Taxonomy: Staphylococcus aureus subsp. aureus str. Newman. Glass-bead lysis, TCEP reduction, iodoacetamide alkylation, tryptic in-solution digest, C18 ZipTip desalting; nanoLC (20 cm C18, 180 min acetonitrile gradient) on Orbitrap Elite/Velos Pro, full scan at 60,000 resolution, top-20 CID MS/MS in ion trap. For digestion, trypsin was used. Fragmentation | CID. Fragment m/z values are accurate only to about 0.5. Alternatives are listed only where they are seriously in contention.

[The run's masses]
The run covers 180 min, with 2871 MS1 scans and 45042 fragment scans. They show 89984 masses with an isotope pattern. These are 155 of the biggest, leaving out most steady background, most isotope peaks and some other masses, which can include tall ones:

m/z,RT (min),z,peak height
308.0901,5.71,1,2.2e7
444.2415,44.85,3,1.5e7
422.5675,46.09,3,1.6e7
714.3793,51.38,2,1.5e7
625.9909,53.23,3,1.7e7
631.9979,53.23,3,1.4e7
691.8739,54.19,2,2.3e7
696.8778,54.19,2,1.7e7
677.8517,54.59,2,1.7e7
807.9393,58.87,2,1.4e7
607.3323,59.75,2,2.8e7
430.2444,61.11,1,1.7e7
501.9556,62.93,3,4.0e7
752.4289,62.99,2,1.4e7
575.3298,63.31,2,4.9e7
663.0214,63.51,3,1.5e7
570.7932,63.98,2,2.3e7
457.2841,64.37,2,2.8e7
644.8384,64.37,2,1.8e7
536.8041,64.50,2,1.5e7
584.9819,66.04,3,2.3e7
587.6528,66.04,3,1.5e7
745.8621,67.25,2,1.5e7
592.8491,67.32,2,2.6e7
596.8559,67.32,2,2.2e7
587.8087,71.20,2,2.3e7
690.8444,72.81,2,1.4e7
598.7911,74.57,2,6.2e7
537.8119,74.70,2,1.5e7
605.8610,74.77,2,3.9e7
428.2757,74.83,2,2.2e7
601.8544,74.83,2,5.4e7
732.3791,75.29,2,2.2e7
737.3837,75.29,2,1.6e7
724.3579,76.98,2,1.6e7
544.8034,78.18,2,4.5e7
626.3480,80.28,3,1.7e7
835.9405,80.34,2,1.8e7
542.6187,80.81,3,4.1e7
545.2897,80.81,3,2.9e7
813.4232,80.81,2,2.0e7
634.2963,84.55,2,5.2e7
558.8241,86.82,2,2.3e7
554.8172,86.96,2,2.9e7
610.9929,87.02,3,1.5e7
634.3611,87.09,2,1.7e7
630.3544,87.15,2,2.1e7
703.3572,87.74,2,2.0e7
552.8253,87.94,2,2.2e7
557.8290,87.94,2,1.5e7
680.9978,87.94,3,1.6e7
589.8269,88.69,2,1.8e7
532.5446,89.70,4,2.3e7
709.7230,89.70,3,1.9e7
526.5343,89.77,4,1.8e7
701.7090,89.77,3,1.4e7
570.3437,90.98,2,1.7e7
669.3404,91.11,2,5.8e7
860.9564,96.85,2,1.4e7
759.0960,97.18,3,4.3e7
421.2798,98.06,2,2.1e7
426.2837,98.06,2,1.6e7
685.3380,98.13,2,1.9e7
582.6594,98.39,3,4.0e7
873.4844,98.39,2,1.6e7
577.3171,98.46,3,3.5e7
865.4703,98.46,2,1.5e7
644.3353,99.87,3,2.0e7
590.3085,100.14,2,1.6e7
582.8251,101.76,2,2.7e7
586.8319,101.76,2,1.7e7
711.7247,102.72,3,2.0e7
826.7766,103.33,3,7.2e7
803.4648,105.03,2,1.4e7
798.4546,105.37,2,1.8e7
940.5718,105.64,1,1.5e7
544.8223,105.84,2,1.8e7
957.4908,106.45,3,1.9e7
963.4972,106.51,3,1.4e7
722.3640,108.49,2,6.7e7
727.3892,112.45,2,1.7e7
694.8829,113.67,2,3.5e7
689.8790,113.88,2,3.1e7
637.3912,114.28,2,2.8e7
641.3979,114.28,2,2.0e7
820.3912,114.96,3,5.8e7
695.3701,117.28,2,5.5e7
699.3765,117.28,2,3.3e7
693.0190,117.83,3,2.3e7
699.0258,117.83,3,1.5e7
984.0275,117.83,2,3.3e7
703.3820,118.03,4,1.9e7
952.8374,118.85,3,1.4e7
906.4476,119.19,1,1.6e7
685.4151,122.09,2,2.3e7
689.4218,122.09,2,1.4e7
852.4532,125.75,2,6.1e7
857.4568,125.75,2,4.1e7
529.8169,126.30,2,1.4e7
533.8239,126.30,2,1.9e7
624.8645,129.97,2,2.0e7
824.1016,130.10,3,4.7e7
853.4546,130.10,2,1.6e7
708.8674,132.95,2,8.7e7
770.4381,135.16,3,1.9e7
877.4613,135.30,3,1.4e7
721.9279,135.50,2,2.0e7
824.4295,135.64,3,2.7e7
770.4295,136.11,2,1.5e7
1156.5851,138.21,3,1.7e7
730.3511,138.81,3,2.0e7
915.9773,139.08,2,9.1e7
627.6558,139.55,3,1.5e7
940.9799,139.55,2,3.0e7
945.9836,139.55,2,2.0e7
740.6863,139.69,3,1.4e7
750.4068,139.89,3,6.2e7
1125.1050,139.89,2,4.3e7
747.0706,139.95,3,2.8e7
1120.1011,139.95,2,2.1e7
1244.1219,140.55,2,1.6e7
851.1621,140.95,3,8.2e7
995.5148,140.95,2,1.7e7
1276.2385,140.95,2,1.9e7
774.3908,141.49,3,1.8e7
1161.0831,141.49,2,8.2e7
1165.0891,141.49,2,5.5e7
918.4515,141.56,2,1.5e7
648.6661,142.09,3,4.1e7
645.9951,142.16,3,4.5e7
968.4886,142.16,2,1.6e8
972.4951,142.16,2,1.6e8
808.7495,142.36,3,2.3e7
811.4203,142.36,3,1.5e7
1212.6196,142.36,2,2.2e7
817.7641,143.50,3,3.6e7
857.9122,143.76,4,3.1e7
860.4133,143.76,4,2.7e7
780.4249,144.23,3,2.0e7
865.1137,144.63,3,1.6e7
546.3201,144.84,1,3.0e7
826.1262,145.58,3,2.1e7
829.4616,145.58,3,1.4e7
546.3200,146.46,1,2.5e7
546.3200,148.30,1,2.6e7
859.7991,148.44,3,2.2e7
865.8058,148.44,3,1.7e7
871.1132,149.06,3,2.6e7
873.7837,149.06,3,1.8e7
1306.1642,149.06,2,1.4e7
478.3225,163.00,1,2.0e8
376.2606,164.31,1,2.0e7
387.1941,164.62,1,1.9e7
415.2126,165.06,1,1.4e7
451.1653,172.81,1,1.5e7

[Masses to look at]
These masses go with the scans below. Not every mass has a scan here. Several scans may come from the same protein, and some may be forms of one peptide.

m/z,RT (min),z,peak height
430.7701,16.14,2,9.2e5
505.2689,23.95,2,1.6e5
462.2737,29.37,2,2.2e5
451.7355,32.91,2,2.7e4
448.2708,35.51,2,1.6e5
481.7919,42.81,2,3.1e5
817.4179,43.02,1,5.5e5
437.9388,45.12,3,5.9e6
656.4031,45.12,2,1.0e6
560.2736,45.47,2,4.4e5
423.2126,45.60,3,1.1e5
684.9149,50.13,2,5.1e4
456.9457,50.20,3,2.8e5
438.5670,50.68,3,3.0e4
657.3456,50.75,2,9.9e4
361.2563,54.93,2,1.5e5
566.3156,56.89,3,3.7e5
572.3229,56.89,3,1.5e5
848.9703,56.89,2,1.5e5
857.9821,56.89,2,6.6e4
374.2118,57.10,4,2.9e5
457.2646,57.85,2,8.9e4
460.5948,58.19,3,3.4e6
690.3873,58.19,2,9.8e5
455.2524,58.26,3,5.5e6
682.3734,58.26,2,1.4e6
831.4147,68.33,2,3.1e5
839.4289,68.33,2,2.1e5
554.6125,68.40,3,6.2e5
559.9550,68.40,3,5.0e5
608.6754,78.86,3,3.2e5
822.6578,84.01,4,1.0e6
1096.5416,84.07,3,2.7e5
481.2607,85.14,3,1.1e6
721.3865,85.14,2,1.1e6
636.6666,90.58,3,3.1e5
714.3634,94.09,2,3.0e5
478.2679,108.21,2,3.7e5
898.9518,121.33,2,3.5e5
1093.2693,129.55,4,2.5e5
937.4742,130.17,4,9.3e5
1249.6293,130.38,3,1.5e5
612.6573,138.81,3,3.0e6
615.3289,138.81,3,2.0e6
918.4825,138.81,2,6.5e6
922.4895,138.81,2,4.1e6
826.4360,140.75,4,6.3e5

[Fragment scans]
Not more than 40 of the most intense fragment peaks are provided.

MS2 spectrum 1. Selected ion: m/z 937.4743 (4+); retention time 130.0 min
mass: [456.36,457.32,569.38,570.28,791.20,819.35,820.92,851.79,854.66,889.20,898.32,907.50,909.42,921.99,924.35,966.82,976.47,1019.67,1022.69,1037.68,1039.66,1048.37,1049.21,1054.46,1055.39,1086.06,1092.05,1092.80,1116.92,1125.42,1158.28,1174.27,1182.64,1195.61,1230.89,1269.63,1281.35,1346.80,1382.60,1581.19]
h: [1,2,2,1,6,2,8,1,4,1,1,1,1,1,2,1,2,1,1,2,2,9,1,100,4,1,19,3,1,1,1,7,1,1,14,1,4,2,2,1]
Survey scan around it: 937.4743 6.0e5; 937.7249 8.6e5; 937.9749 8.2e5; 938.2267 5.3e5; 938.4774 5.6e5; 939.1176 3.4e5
Possible identities:
1. QVFVIPGNEAMTPIAEVHTEISEPDHQAILDFAK, probability 90%
Assignments:
b5-H2O: 569.38
y22+++: 820.92
y23+++: 854.66
b10-H2O: 1037.68
y29-H2O+++: 1048.37
y29+++: 1054.46
y30+++: 1092.05
y22++: 1230.89
y23++: 1281.35

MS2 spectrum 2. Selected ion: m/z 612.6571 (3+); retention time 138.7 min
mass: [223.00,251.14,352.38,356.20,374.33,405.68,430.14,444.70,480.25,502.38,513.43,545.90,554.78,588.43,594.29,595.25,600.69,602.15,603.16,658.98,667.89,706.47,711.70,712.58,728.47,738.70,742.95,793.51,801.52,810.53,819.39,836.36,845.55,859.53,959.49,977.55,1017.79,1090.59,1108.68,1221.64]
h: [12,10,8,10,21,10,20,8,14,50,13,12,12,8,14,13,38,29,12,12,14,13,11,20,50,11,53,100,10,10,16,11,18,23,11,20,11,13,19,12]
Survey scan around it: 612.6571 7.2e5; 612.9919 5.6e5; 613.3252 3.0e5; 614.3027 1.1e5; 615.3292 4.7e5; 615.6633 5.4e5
Possible identities:
1. SYTPQEISAMILQNLK, probability 99%
Assignments:
b2: 251.14
b3: 352.38
y3: 374.33
b8-H2O++: 444.70
y4: 502.38
b10-H2O++: 545.90
b10++: 554.78
b12-H2O++: 658.98
b12++: 667.89
b6: 706.47
y6: 728.47
y13++: 742.95
y14++: 793.51
b7-H2O: 801.52
b7: 819.39
b15++: 845.55
y7: 859.53
b9-H2O: 959.49
b9: 977.55
y9: 1017.79
b10-H2O: 1090.59
b10: 1108.68
b11: 1221.64

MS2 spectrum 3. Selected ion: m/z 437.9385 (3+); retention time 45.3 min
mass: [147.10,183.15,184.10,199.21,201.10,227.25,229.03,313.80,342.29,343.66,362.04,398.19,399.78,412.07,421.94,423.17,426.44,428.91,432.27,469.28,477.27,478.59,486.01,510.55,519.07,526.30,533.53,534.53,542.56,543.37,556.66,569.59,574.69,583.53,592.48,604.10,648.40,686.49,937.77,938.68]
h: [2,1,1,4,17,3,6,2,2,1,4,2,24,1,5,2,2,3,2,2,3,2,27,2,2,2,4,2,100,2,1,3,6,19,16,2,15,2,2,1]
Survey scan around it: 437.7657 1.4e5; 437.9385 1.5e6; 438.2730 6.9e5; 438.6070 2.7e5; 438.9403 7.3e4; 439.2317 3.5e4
Possible identities:
1. DILKRPVITEK, probability 99%
Assignments:
a2: 201.10
b2: 229.03
y10+++: 399.78
y7++: 421.94
precursor-H2O+++: 432.27
y8++: 486.01
y9-H2O++: 533.53
y9++: 542.56
b10++: 583.53
y6: 686.49

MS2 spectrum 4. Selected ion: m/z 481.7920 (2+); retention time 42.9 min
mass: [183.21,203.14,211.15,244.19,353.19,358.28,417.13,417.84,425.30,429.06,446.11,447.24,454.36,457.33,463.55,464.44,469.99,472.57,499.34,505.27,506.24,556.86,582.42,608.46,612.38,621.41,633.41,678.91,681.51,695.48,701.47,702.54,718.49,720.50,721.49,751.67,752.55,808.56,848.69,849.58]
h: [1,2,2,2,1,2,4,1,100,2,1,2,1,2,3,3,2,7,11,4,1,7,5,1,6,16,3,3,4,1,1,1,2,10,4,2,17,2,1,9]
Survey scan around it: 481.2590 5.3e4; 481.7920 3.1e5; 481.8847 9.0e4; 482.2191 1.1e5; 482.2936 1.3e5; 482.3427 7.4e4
Possible identities:
1. IPAVQEAVK[+8.0142], probability 99%
Assignments:
y8++: 425.30
y5: 582.42
b6-NH3: 621.41
y7: 752.55
y8: 849.58

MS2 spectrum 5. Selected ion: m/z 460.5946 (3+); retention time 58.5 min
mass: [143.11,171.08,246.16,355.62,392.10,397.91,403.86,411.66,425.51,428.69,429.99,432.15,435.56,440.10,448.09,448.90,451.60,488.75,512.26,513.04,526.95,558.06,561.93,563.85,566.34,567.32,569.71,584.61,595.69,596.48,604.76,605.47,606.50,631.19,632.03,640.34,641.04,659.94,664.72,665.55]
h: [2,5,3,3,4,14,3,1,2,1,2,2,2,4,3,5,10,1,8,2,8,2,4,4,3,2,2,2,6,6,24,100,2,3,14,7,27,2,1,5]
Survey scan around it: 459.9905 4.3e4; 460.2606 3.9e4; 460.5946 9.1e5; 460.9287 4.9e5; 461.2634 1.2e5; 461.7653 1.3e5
Possible identities:
1. VASVNIMNYK[+8.0142]PK[+8.0142], probability 99%
Assignments:
b2: 171.08
y10-H2O+++: 397.91
y8++: 512.26
y9++: 561.93
b6-H2O: 566.34
y10++: 605.47
y11-H2O++: 632.03
y11++: 641.04
y5: 665.55

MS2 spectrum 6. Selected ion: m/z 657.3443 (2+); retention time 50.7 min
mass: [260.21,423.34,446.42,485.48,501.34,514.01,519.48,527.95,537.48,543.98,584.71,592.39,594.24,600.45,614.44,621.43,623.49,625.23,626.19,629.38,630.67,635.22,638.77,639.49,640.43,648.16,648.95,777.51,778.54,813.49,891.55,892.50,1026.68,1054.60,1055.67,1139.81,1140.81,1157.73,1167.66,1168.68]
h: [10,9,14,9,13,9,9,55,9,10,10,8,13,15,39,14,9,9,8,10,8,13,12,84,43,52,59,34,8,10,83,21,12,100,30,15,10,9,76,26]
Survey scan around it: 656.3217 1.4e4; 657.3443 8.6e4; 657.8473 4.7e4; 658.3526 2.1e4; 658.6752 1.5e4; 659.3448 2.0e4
Possible identities:
1. RQSEIYNYIK, probability 99%
Assignments:
y2: 260.21
y3: 423.34
b7++: 446.42
b4: 501.34
b8++: 527.95
y4: 537.48
b5: 614.44
precursor-H2O++: 648.16
b6: 777.51
b6 iso1: 778.54
y6: 813.49
b7: 891.55
b7 iso1: 892.50
b8: 1054.60
b8 iso1: 1055.67
y9: 1157.73
b9: 1167.66
b9 iso1: 1168.68

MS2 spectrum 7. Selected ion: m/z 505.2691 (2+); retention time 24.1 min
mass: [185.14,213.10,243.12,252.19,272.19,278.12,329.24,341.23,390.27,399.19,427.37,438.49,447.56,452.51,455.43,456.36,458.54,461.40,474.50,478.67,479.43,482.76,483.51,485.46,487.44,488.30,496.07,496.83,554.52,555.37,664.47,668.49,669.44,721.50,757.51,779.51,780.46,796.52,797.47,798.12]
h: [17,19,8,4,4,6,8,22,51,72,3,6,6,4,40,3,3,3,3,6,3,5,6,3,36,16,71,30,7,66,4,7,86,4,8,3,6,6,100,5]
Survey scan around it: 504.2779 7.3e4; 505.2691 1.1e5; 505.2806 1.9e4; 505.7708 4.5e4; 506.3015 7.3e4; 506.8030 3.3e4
Possible identities:
1. VIQNPEGSR[+10.0083], probability 99%
Assignments:
y1 or a2: 185.14
b2: 213.10
y2: 272.19
y3: 329.24
b3: 341.23
y7++: 399.19
a4: 427.37
b4: 455.43
b4 iso1: 456.36
precursor-H2O++: 496.07
y5: 555.37
b6-NH3: 664.47
y6: 669.44
b7-NH3: 721.50
y7-H2O: 779.51
y7-NH3: 780.46
y7: 797.47

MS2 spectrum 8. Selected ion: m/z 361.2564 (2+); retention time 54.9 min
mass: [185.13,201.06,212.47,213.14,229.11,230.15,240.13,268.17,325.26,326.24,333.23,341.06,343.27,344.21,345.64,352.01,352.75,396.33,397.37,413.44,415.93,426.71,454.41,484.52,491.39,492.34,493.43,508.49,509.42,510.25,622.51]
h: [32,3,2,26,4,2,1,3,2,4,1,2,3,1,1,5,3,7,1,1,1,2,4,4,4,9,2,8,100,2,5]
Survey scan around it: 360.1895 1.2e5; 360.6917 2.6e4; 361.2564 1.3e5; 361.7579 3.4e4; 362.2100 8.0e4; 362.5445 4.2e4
Possible identities:
1. VILAIGK[+8.0142], probability 99%
Assignments:
a2: 185.13
b2: 213.14
y3: 325.26
b3: 326.24
y4: 396.33
y5-H2O: 491.39
y5-NH3 or b5-H2O: 492.34
y5: 509.42
y5 iso1: 510.25
y6: 622.51

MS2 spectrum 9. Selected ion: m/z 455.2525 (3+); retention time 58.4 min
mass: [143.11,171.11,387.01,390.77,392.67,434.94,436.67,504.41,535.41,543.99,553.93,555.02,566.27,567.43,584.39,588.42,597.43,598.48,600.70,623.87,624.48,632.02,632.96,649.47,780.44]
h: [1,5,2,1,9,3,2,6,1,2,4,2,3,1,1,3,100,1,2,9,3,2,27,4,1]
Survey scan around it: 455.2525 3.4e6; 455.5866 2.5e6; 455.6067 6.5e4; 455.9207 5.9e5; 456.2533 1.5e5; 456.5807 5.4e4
Compared with scan 5, the neutral mass is about 16.03 Da lighter. The peaks in common include that scan's b2. Shifted by that mass, divided by the ion's charge: that scan's y5 to 649.47, y8++ to 504.41, y9++ to 553.93, y10++ to 597.43, y11++ to 632.96.
Possible identities:
1. VASVNIMNYKPK, probability 99%
Assignments:
b2: 171.11
y10-H2O+++: 392.67
y8++: 504.41
y4: 535.41
y9++: 553.93
b6: 584.39
y10-H2O++: 588.42
y10++: 597.43
y11-H2O++: 623.87
y11++: 632.96
y5: 649.47
y6: 780.44

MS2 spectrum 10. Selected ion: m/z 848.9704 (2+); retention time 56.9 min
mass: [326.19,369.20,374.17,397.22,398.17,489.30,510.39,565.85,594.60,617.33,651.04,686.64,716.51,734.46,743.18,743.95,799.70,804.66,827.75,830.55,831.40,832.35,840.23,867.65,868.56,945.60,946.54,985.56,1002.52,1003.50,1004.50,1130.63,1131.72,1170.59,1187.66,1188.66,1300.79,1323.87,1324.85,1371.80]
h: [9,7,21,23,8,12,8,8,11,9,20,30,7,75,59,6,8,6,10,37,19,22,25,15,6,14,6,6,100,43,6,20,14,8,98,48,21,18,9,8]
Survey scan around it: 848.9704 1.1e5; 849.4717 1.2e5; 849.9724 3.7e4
Against scan 8, this peptide measures about 975.43 Da heavier. Recurring here: that scan's b3. Shifted by that mass: scan 8's y3 to 1300.79 (y12 here), y4 to 1371.80 (y13 here).
Possible identities:
1. VILAIGKGDNVQDAQR, probability 99%
Assignments:
b3: 326.19
a4: 369.20
y3: 374.17
b4: 397.22
b4 iso1: 398.17
y4: 489.30
b5: 510.39
y10++: 565.85
y11++: 594.60
y5: 617.33
y12++: 651.04
y13++: 686.64
y6: 716.51
y14++: 743.18
y15++: 799.70
y7: 830.55
y7 iso1: 831.40
precursor-H2O++: 840.23
b9: 867.65
b9 iso1: 868.56
y8: 945.60
y8 iso1: 946.54
y9-NH3: 985.56
y9: 1002.52
y9 iso1: 1003.50
y10: 1130.63
y10 iso1: 1131.72
y11-NH3: 1170.59
y11: 1187.66
y11 iso1: 1188.66
y12: 1300.79
b13: 1323.87
b13 iso1: 1324.85
y13: 1371.80

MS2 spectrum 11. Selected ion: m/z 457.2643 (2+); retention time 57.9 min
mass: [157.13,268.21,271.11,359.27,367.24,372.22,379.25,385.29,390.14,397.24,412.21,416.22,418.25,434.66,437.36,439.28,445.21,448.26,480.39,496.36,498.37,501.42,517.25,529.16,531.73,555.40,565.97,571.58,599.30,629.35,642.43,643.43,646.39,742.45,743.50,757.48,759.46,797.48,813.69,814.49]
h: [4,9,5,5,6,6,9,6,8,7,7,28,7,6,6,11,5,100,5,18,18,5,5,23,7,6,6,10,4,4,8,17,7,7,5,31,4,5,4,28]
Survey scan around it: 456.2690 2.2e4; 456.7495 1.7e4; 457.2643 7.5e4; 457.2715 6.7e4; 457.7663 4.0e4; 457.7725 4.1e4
Possible identities:
1. VGNFVEIK[+8.0142], probability 99%
Assignments:
b2: 157.13
y2: 268.21
b3: 271.11
y3-H2O or y6++: 379.25
y3: 397.24
b4: 418.25
precursor-H2O++: 448.26
y4: 496.36
b5: 517.25
b6-NH3: 629.35
y5: 643.43
b6: 646.39
b7-NH3: 742.45
y6: 757.48
b7: 759.46
y7-NH3: 797.48
y7: 814.49

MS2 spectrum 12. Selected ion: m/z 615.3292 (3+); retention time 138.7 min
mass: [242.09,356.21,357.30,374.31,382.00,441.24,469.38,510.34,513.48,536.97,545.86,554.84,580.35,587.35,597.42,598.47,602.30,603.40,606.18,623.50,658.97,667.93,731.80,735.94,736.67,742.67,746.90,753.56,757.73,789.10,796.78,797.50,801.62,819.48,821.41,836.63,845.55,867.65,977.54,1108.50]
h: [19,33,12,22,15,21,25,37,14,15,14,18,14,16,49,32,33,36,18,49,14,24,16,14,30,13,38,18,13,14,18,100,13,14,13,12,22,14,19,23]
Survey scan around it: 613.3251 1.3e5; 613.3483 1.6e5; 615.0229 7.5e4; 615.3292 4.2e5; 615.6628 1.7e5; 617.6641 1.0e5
Compared with scan 2, this peptide measures about 8.02 Da heavier. Shared peaks include scan 2's b7, b9, b10, b10++, b12++ and b15++. Moved by the same mass, divided by the ion's charge: that scan's y4 to 510.34, y6 to 736.67, y7 to 867.65, y13++ to 746.90, y14++ to 797.50.
Possible identities:
1. SYTPQEISAMILQNLK[+8.0142], probability 99%
Assignments:
y4: 510.34
y9++: 513.48
b10-H2O++: 545.86
b10++: 554.84
b11-H2O++: 602.30
y5: 623.50
b12-H2O++: 658.97
b12++: 667.93
b13++: 731.80
y6: 736.67
y13++: 746.90
y14++: 797.50
b7: 819.48
b15-H2O++: 836.63
b15++: 845.55
y7: 867.65
b9: 977.54
b10: 1108.50

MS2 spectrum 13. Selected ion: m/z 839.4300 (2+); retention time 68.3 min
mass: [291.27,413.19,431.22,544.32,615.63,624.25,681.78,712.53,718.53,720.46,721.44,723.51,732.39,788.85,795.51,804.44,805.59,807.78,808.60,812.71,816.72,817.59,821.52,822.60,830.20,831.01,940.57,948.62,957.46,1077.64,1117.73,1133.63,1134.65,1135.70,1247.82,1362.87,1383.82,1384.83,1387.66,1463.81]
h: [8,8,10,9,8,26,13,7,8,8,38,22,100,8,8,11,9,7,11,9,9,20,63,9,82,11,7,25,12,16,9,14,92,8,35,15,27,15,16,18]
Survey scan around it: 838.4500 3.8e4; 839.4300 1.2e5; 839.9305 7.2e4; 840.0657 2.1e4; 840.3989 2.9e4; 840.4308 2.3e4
Possible identities:
1. TLTDLGENIGEEDK[+8.0142]K[+8.0142], probability 99%
Assignments:
y2: 291.27
b4-H2O: 413.19
b4: 431.22
b5: 544.32
y11-H2O++: 615.63
y12++: 681.78
b7-H2O: 712.53
y6: 721.44
y13-H2O++: 723.51
y13++: 732.39
y14++: 788.85
y7-NH3: 817.59
precursor-H2O++: 830.20
b9-NH3: 940.57
y8: 948.62
b9: 957.46
y9: 1077.64
y10: 1134.65
y10 iso1: 1135.70
y11: 1247.82
y12: 1362.87
b13: 1387.66
y13: 1463.81

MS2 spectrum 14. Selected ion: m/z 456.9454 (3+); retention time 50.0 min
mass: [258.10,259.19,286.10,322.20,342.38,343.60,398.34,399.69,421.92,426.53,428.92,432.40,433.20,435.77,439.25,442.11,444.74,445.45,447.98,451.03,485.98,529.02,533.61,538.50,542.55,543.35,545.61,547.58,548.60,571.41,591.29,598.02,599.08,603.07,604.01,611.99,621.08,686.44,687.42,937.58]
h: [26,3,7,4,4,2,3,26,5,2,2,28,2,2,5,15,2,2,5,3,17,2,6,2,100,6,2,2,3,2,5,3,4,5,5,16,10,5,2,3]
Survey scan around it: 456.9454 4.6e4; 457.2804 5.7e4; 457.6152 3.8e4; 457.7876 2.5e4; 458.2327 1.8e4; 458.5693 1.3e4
Against scan 3, this peptide measures about 57.02 Da heavier. Recurring here: that scan's y6, y7++, y8++, y9++ and y10+++. Shifted by that mass, divided by the ion's charge: that scan's b2 to 286.10, b10++ to 611.99.
Possible identities:
1. [+57.0215]-DILKRPVITEK, probability 90%
Assignments:
a2 or y2-H2O: 258.10
b2: 286.10
b5++: 342.38
y10+++: 399.69
y7++: 421.92
precursor-H2O+++: 451.03
y8++: 485.98
y9++: 542.55
b9++: 547.58
y10++: 599.08
b10++: 611.99
y6: 686.44
y6 iso1: 687.42

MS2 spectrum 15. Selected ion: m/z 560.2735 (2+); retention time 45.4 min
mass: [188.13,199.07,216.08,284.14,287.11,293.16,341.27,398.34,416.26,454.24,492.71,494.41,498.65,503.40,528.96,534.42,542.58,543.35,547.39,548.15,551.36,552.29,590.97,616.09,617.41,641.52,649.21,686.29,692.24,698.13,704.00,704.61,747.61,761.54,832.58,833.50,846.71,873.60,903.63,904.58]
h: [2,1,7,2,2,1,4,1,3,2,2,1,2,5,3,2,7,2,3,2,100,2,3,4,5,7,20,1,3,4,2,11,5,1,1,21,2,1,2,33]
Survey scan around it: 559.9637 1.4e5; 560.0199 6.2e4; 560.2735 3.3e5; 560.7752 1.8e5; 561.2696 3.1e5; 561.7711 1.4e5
Possible identities:
1. NTAESYLGEK[+8.0142], probability 99%
Assignments:
b2: 216.08
y3: 341.27
b4: 416.26
y4: 454.24
precursor-H2O++: 551.36
y5: 617.41
b6-NH3: 649.21
y6: 704.61
y7: 833.50
y8: 904.58

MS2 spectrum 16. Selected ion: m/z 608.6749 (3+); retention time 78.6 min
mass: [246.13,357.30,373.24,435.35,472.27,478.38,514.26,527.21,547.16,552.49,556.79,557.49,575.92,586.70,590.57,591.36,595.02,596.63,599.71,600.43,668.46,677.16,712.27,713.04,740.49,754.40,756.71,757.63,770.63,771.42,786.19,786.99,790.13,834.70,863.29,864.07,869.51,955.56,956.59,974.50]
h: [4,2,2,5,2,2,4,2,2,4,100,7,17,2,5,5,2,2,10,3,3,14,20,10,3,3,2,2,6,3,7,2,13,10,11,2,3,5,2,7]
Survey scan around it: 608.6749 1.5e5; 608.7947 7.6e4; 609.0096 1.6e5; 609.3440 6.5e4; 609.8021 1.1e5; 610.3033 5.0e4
Possible identities:
1. VGPFAQLRPGAQLGADVK, probability 99%
Assignments:
y2: 246.13
b8++: 435.35
y11++ or y16+++: 556.79
y17+++: 575.92
b6: 600.43
y13++: 677.16
y14++ or y7-H2O: 712.27
y15++: 786.19
b16++: 790.13
y16++: 834.70
y17++: 863.29
b8: 869.51
y10: 955.56
y10 iso1: 956.59

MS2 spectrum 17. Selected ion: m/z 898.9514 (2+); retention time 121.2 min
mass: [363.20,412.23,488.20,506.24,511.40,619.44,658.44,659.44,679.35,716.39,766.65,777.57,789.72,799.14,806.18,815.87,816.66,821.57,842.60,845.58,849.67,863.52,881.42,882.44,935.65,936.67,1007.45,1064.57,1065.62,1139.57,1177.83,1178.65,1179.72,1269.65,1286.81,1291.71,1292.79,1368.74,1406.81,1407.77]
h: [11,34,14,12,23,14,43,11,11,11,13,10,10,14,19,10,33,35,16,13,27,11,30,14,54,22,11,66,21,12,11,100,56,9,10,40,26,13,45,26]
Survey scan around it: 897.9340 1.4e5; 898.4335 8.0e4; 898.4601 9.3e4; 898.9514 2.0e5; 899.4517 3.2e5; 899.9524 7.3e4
Possible identities:
1. VSGFDLNENYFVSGLK[+8.0142], probability 99%
Assignments:
a4: 363.20
y4: 412.23
b5-H2O: 488.20
b5: 506.24
y5: 511.40
b6: 619.44
y6: 658.44
y6 iso1: 659.44
b7-NH3: 716.39
y13++: 777.57
y14++: 806.18
y7: 821.57
y15++: 849.67
y8: 935.65
y8 iso1: 936.67
y9: 1064.57
y9 iso1: 1065.62
b10: 1139.57
y10: 1178.65
y10 iso1: 1179.72
b11-NH3: 1269.65
y11: 1291.71
y11 iso1: 1292.79
b12-NH3: 1368.74
y12: 1406.81
y12 iso1: 1407.77

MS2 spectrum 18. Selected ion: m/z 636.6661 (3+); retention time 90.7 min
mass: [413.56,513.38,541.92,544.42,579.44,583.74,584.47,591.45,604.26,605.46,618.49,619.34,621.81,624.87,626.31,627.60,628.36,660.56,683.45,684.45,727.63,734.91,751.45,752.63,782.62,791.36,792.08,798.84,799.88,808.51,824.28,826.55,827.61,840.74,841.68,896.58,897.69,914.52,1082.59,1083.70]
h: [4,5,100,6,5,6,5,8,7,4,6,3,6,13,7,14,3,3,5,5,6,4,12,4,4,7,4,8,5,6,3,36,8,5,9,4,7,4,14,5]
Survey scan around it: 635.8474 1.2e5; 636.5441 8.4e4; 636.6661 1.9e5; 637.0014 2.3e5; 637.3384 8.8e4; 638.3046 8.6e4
Possible identities:
1. VDKAVITVPAYFNDAER, probability 90%
Assignments:
b5: 513.38
y9++: 541.92
b11++: 579.44
y10++: 591.45
y5: 604.26
b7: 727.63
y6: 751.45
y6 iso1: 752.63
b8-H2O: 808.51
b8: 826.55
b8 iso1: 827.61
y7: 914.52
y9: 1082.59
y9 iso1: 1083.70

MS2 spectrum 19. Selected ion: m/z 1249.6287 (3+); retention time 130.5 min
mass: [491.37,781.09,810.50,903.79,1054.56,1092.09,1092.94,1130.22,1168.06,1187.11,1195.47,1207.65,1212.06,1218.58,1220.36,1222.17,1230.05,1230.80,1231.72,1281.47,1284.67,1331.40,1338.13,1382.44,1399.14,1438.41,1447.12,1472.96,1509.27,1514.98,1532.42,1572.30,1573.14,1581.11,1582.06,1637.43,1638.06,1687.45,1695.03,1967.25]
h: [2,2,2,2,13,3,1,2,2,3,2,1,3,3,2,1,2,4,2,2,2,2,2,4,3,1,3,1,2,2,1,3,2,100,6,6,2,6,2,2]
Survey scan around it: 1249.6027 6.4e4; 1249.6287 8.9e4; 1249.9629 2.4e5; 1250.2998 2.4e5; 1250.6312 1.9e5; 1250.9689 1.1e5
The same neutral mass as scan 1, in a different charge state and at about the same time. Recurring here: scan 1's y22++, y23++, y29+++ and y30+++.
Possible identities:
1. QVFVIPGNEAMTPIAEVHTEISEPDHQAILDFAK, probability 60%
Assignments:
y29+++: 1054.56
y30+++: 1092.09
b21-H2O++: 1130.22
y22++: 1230.80
y23++: 1281.47
y25++: 1382.44
y26++: 1447.12
y29++: 1581.11
y30++: 1637.43

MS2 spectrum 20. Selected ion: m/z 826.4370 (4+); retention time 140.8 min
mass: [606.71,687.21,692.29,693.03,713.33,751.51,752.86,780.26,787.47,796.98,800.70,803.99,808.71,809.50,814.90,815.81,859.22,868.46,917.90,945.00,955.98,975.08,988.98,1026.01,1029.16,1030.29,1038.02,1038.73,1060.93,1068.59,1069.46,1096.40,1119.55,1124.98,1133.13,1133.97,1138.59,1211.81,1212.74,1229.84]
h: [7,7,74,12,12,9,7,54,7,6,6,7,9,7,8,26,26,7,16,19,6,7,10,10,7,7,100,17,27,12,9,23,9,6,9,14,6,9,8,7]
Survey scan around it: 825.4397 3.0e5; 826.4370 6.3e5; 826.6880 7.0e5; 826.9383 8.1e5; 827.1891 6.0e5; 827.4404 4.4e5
Possible identities:
1. DLSGVSQTQISLPFISAGENGPLHLEVNLTR[+10.0083], probability 90%
Assignments:
y19+++: 692.29
y13++: 751.51
y14++: 780.26
y15++: 815.81
y16++: 859.22
y18++: 988.98
y19++: 1038.02
b12: 1229.84

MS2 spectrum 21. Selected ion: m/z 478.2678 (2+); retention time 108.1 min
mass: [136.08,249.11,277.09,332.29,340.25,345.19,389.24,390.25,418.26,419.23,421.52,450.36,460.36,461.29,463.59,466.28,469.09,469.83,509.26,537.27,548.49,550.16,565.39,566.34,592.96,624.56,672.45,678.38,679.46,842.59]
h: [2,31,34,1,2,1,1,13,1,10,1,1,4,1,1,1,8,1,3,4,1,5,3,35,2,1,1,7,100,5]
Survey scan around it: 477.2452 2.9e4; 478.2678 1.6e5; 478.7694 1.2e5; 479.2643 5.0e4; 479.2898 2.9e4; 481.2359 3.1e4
Possible identities:
1. LYLFSFR[+10.0083], probability 99%
Assignments:
Imm-Y: 136.08
a2: 249.11
b2: 277.09
b3: 390.25
y3: 419.23
a4: 509.26
b4: 537.27
y4: 566.34
y5: 679.46
y6: 842.59

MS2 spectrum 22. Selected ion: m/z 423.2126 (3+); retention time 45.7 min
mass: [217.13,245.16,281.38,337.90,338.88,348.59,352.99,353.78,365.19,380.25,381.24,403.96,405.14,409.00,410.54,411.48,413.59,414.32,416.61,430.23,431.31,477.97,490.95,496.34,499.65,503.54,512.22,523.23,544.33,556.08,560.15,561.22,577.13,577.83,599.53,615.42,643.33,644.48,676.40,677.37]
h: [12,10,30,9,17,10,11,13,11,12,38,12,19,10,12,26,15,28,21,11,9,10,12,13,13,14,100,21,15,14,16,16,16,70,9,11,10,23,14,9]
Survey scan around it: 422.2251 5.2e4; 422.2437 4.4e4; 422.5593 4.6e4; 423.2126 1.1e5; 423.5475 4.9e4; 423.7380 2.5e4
Possible identities:
1. LMNHDLYPEK[+8.0142], probability 99%
Assignments:
a2: 217.13
b2: 245.16
y3: 381.24
b4: 496.34
y8++: 512.22
y4: 544.33
y9++: 577.83

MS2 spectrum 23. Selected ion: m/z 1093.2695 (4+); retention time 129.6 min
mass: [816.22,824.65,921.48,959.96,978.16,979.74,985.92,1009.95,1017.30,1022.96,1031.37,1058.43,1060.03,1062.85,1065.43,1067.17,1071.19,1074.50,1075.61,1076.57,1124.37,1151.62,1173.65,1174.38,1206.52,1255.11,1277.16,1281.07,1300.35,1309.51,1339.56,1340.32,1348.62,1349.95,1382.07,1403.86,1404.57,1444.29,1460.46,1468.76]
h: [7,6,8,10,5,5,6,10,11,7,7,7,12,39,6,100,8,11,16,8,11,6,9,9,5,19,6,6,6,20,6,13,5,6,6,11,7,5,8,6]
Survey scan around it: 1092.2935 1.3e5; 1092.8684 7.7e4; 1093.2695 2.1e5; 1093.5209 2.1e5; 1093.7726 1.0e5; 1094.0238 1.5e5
Possible identities:
1. AHGRQQDELQDITLLGNQDNTYNFDYRPDVLESFDNK with an M+1 precursor, probability 25%
Assignments:
y24+++: 959.96
b18++: 1009.95
b19++: 1067.17
b20++: 1124.37
b30+++: 1173.65
b21++: 1174.38
b25++: 1444.29

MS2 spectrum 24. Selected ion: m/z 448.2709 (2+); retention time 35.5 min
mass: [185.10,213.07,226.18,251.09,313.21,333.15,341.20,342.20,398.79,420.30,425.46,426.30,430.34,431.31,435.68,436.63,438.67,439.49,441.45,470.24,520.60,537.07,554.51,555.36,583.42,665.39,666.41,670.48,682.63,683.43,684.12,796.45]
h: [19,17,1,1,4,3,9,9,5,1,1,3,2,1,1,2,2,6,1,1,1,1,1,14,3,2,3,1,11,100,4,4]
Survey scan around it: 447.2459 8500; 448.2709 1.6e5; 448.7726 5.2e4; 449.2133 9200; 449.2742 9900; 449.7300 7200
Possible identities:
1. VIQELSAK[+8.0142], probability 99%
Assignments:
a2: 185.10
b2: 213.07
y2: 226.18
b3: 341.20
y7++: 398.79
y4: 426.30
precursor-H2O++: 439.49
b4: 470.24
y5: 555.36
b5: 583.42
y6-H2O: 665.39
y6-NH3: 666.41
y6: 683.43
y7: 796.45

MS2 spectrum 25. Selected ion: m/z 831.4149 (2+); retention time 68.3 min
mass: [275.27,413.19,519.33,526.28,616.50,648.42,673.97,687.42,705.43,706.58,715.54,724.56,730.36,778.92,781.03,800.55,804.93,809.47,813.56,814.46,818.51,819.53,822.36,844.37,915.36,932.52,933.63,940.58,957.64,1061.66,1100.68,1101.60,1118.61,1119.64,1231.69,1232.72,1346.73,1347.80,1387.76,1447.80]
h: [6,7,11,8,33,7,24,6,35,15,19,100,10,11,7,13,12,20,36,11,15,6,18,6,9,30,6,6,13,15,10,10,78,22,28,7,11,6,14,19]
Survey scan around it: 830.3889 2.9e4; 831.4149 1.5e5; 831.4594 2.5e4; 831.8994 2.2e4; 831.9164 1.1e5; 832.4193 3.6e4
Compared with scan 13, this peptide measures about 16.03 Da lighter. The peaks in common include that scan's b9 and b13. Moved by the same mass: scan 13's y2 to 275.27, y6 to 705.43, y8 to 932.52, y9 to 1061.66, y10 to 1118.61.
Possible identities:
1. TLTDLGENIGEEDKK, probability 99%
Assignments:
y2: 275.27
b4-H2O: 413.19
y4: 519.33
b5-H2O: 526.28
y11++: 616.50
y5: 648.42
y12++: 673.97
y6-H2O: 687.42
y6: 705.43
y6 iso1: 706.58
y13-H2O++: 715.54
y13++: 724.56
b7: 730.36
y14++: 781.03
y7-H2O: 800.55
y7: 818.51
y7 iso1: 819.53
precursor-H2O++: 822.36
b8: 844.37
y8: 932.52
y8 iso1: 933.63
b9-NH3: 940.58
b9: 957.64
y9: 1061.66
y10-H2O: 1100.68
y10: 1118.61
y10 iso1: 1119.64
y11: 1231.69
y11 iso1: 1232.72
y12: 1346.73
y12 iso1: 1347.80
b13: 1387.76
y13: 1447.80

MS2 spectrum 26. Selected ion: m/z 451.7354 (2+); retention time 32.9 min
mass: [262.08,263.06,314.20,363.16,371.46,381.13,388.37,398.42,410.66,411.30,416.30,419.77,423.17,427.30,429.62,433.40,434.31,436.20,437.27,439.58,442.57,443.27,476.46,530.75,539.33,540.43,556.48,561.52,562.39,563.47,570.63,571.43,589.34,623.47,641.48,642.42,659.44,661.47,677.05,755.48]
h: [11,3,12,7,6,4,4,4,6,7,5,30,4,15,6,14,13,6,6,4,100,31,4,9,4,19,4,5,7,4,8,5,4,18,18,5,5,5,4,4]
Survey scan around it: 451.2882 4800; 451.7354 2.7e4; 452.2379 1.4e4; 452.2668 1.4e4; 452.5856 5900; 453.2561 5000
Possible identities:
1. M[+15.9949]NTLIER[+10.0083], probability 99%
Assignments:
b2: 262.08
y2: 314.20
b3: 363.16
y3: 427.30
precursor-H2O++: 442.57
y4: 540.43
b5: 589.34
y5-H2O: 623.47
y5: 641.48
y5 iso1: 642.42
y6: 755.48

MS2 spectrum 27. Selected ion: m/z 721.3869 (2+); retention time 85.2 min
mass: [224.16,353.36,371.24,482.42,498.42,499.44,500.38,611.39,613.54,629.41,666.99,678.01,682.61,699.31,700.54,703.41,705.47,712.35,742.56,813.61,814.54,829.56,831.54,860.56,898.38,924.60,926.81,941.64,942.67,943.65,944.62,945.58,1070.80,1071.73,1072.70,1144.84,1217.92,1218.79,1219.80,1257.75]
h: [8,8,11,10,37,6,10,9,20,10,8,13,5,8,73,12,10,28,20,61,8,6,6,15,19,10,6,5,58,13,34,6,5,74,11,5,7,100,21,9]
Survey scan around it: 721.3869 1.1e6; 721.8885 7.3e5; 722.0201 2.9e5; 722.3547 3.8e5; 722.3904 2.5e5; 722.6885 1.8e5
Possible identities:
1. SK[+8.0142]FEELSDSLIR[+10.0083], probability 99%
Assignments:
b2: 224.16
b3-H2O: 353.36
b3: 371.24
b4-H2O: 482.42
y4: 498.42
y4 iso1: 499.44
b4: 500.38
b5-H2O: 611.39
y5: 613.54
b5: 629.41
y11++: 678.01
y6-H2O: 682.61
y6: 700.54
precursor-H2O++: 712.35
b6: 742.56
y7: 813.61
y7 iso1: 814.54
b7: 829.56
y8-H2O: 924.60
y8: 942.67
y8 iso1: 943.65
b8: 944.62
b8 iso1: 945.58
y9: 1071.73
y9 iso1: 1072.70
b10: 1144.84
y10: 1218.79
y10 iso1: 1219.80
b11: 1257.75

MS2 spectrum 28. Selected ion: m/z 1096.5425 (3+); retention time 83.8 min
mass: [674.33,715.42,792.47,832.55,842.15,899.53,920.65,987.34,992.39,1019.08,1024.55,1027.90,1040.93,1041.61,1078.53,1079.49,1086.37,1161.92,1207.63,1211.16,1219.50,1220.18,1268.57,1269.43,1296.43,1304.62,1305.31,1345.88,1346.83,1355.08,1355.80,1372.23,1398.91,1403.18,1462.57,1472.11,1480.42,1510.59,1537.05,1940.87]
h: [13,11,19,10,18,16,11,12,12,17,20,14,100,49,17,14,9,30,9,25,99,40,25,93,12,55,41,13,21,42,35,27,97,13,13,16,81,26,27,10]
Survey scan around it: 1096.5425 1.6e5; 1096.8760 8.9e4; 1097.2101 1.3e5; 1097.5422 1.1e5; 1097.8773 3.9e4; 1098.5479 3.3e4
Possible identities:
1. SQIYSTAVDNQPSVDVHVLQGER[+10.0083]PMAADNK[+8.0142], probability 99%
Assignments:
y12++: 674.33
y14++: 792.47
b8-H2O: 832.55
y15++: 842.15
y16++: 899.53
y8: 920.65
y27+++: 987.34
y18++: 992.39
b19++: 1027.90
y19++: 1040.93
y21++: 1161.92
b11: 1207.63
y22++: 1219.50
y23++: 1269.43
b12 or y24++: 1304.62
y25++: 1355.08
y26++: 1398.91
y27++: 1480.42
b28++: 1510.59
y28++: 1537.05
b18: 1940.87

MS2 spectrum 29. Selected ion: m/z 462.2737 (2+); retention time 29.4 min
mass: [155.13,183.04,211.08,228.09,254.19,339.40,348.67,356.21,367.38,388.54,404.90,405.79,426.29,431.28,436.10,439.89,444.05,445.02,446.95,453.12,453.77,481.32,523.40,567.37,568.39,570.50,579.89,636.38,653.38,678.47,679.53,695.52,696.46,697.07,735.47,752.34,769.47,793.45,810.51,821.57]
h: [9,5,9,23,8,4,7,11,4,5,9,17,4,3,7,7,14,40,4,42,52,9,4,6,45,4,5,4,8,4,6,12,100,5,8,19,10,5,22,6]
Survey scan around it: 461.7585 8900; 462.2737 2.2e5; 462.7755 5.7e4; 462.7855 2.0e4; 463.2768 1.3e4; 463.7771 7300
Possible identities:
1. LNQSNLVK[+8.0142], probability 99%
Assignments:
y1: 155.13
b2-NH3: 211.08
b2: 228.09
y2: 254.19
y6++: 348.67
b3: 356.21
y3: 367.38
y7++: 405.79
b4-NH3: 426.29
precursor-H2O++: 453.77
y4: 481.32
y5: 568.39
b6-NH3: 653.38
y6-H2O: 678.47
y6: 696.46
b7-NH3: 752.34
b7: 769.47
y7-NH3: 793.45
y7: 810.51

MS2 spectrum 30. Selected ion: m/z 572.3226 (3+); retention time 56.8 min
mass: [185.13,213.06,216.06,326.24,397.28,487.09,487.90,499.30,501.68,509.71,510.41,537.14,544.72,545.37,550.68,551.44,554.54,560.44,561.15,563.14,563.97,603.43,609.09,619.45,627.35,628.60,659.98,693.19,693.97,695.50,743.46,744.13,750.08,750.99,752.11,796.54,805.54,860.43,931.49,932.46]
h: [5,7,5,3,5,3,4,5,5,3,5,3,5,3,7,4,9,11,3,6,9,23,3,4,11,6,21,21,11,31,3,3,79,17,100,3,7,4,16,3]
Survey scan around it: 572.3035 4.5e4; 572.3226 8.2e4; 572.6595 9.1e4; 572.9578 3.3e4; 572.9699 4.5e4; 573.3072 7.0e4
Relative to scan 10, the neutral mass is about 18.02 Da heavier. Recurring here: scan 10's b3, b4 and b5. Shifted by that mass, divided by the ion's charge: scan 10's y11++ to 603.43, y12++ to 659.98, y13++ to 695.50, y14++ to 752.11.
Possible identities:
1. VILAIGK[+8.0142]GDNVQDAQR[+10.0083], probability 90%
Assignments:
y1: 185.13
b2: 213.06
b3: 326.24
b4: 397.28
y4: 499.30
b5: 510.41
y11++: 603.43
b12++: 609.09
y5: 627.35
y12++: 659.98
b14-H2O++: 693.19
y13++: 695.50
y14++: 752.11

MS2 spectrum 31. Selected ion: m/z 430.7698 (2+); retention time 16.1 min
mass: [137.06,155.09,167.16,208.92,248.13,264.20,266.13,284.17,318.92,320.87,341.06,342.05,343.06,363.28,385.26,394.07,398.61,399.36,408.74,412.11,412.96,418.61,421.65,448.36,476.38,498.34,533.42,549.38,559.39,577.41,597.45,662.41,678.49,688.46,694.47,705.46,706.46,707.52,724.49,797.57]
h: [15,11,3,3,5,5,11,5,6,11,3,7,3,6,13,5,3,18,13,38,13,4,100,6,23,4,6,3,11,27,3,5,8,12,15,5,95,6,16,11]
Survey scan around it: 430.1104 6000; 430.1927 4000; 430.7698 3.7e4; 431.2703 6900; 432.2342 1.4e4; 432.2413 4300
Possible identities:
1. R[+10.0083]PVITEK[+8.0142], probability 99%
Assignments:
y1-H2O: 137.06
y1: 155.09
b2: 264.20
y2-H2O: 266.13
y2: 284.17
b3: 363.28
y3: 385.26
precursor-H2O++: 421.65
a4: 448.36
b4: 476.38
y4: 498.34
a5: 549.38
b5-H2O: 559.39
b5: 577.41
y5: 597.45
a6: 678.49
b6-H2O: 688.46
y6: 694.47
b6: 706.46
b6 iso1: 707.52

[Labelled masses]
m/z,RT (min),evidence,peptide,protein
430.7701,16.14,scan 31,R[+10.0083]PVITEK[+8.0142],rplW
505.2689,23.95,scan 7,VIQNPEGSR[+10.0083],dnaK
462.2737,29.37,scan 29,LNQSNLVK[+8.0142],purD
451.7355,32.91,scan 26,M[+15.9949]NTLIER[+10.0083],dnaK
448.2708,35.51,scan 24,VIQELSAK[+8.0142],dnaK
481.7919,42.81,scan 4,IPAVQEAVK[+8.0142],dnaK
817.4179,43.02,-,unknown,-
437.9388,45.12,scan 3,DILKRPVITEK,rplW
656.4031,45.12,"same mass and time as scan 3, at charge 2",DILKRPVITEK,rplW
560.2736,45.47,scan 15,NTAESYLGEK[+8.0142],dnaK
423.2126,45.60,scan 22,LMNHDLYPEK[+8.0142],queF
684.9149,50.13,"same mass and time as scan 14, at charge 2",[+57.0215]-DILKRPVITEK,rplW
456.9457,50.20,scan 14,[+57.0215]-DILKRPVITEK,rplW
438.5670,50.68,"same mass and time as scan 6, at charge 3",RQSEIYNYIK,lexA
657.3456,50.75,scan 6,RQSEIYNYIK,lexA
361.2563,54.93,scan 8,VILAIGK[+8.0142],purD
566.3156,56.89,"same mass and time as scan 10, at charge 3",VILAIGKGDNVQDAQR,purD
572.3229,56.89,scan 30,VILAIGK[+8.0142]GDNVQDAQR[+10.0083],purD
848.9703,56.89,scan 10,VILAIGKGDNVQDAQR,purD
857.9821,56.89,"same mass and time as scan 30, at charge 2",VILAIGK[+8.0142]GDNVQDAQR[+10.0083],purD
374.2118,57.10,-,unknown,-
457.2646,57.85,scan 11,VGNFVEIK[+8.0142],glmU
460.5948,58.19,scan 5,VASVNIMNYK[+8.0142]PK[+8.0142],rplW
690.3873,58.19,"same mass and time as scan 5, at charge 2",VASVNIMNYK[+8.0142]PK[+8.0142],rplW
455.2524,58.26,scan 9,VASVNIMNYKPK,rplW
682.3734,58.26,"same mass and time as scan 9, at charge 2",VASVNIMNYKPK,rplW
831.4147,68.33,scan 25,TLTDLGENIGEEDKK,dnaK
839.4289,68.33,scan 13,TLTDLGENIGEEDK[+8.0142]K[+8.0142],dnaK
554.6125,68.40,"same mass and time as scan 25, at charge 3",TLTDLGENIGEEDKK,dnaK
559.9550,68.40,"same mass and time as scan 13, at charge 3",TLTDLGENIGEEDK[+8.0142]K[+8.0142],dnaK
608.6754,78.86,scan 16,VGPFAQLRPGAQLGADVK,glmU
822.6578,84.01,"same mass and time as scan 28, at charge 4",SQIYSTAVDNQPSVDVHVLQGER[+10.0083]PMAADNK[+8.0142],dnaK
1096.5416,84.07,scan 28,SQIYSTAVDNQPSVDVHVLQGER[+10.0083]PMAADNK[+8.0142],dnaK
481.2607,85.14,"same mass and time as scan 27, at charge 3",SK[+8.0142]FEELSDSLIR[+10.0083],dnaK
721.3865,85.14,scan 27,SK[+8.0142]FEELSDSLIR[+10.0083],dnaK
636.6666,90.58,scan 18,VDKAVITVPAYFNDAER,dnaK
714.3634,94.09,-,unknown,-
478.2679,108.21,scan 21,LYLFSFR[+10.0083],queF
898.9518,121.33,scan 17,VSGFDLNENYFVSGLK[+8.0142],purD
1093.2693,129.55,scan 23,AHGRQQDELQDITLLGNQDNTYNFDYRPDVLESFDNK with an M+1 precursor (only a guess),"queF, if the peptide is right"
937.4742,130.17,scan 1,QVFVIPGNEAMTPIAEVHTEISEPDHQAILDFAK,a variant or close relative of purD
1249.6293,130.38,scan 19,QVFVIPGNEAMTPIAEVHTEISEPDHQAILDFAK (uncertain),"a variant or close relative of purD, if the peptide is right"
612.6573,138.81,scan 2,SYTPQEISAMILQNLK,dnaK
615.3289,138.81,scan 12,SYTPQEISAMILQNLK[+8.0142],dnaK
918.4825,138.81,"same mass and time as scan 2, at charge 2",SYTPQEISAMILQNLK,dnaK
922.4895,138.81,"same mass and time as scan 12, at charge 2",SYTPQEISAMILQNLK[+8.0142],dnaK
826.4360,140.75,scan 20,DLSGVSQTQISLPFISAGENGPLHLEVNLTR[+10.0083],dnaK

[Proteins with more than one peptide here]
- Scans 1, 8, 10, 17, 29 and 30: 5 peptides of Phosphoribosylamine--glycine ligase (purD, P65895) or of its close relatives. Scan 19 may belong here too.
- Scans 2, 4, 7, 12, 13, 15, 18, 20, 24, 25, 26, 27 and 28: 11 peptides of Chaperone protein DnaK (dnaK, A6QHC3). These scans cover residues 26-34, 83-125, 242-284, 316-324, 378-384, 393-422, 519-533 and 564-571 of its 610 residues.
- Scans 3, 5, 9, 14 and 31: 3 peptides of Large ribosomal subunit protein uL23 (rplW, A6QJ90). These scans cover residues 5-15 and 50-61 of its 91 residues.
- Scans 11 and 16: 2 peptides of Bifunctional protein GlmU (glmU, Q99WA4). These scans cover residues 325-350 of its 450 residues.
- Scans 21 and 22: 2 peptides of NADPH-dependent 7-cyano-7-deazaguanine reductase (queF, A6QF37). These scans cover residues 86-92 and 153-162 of its 166 residues. Scan 23 may belong here too.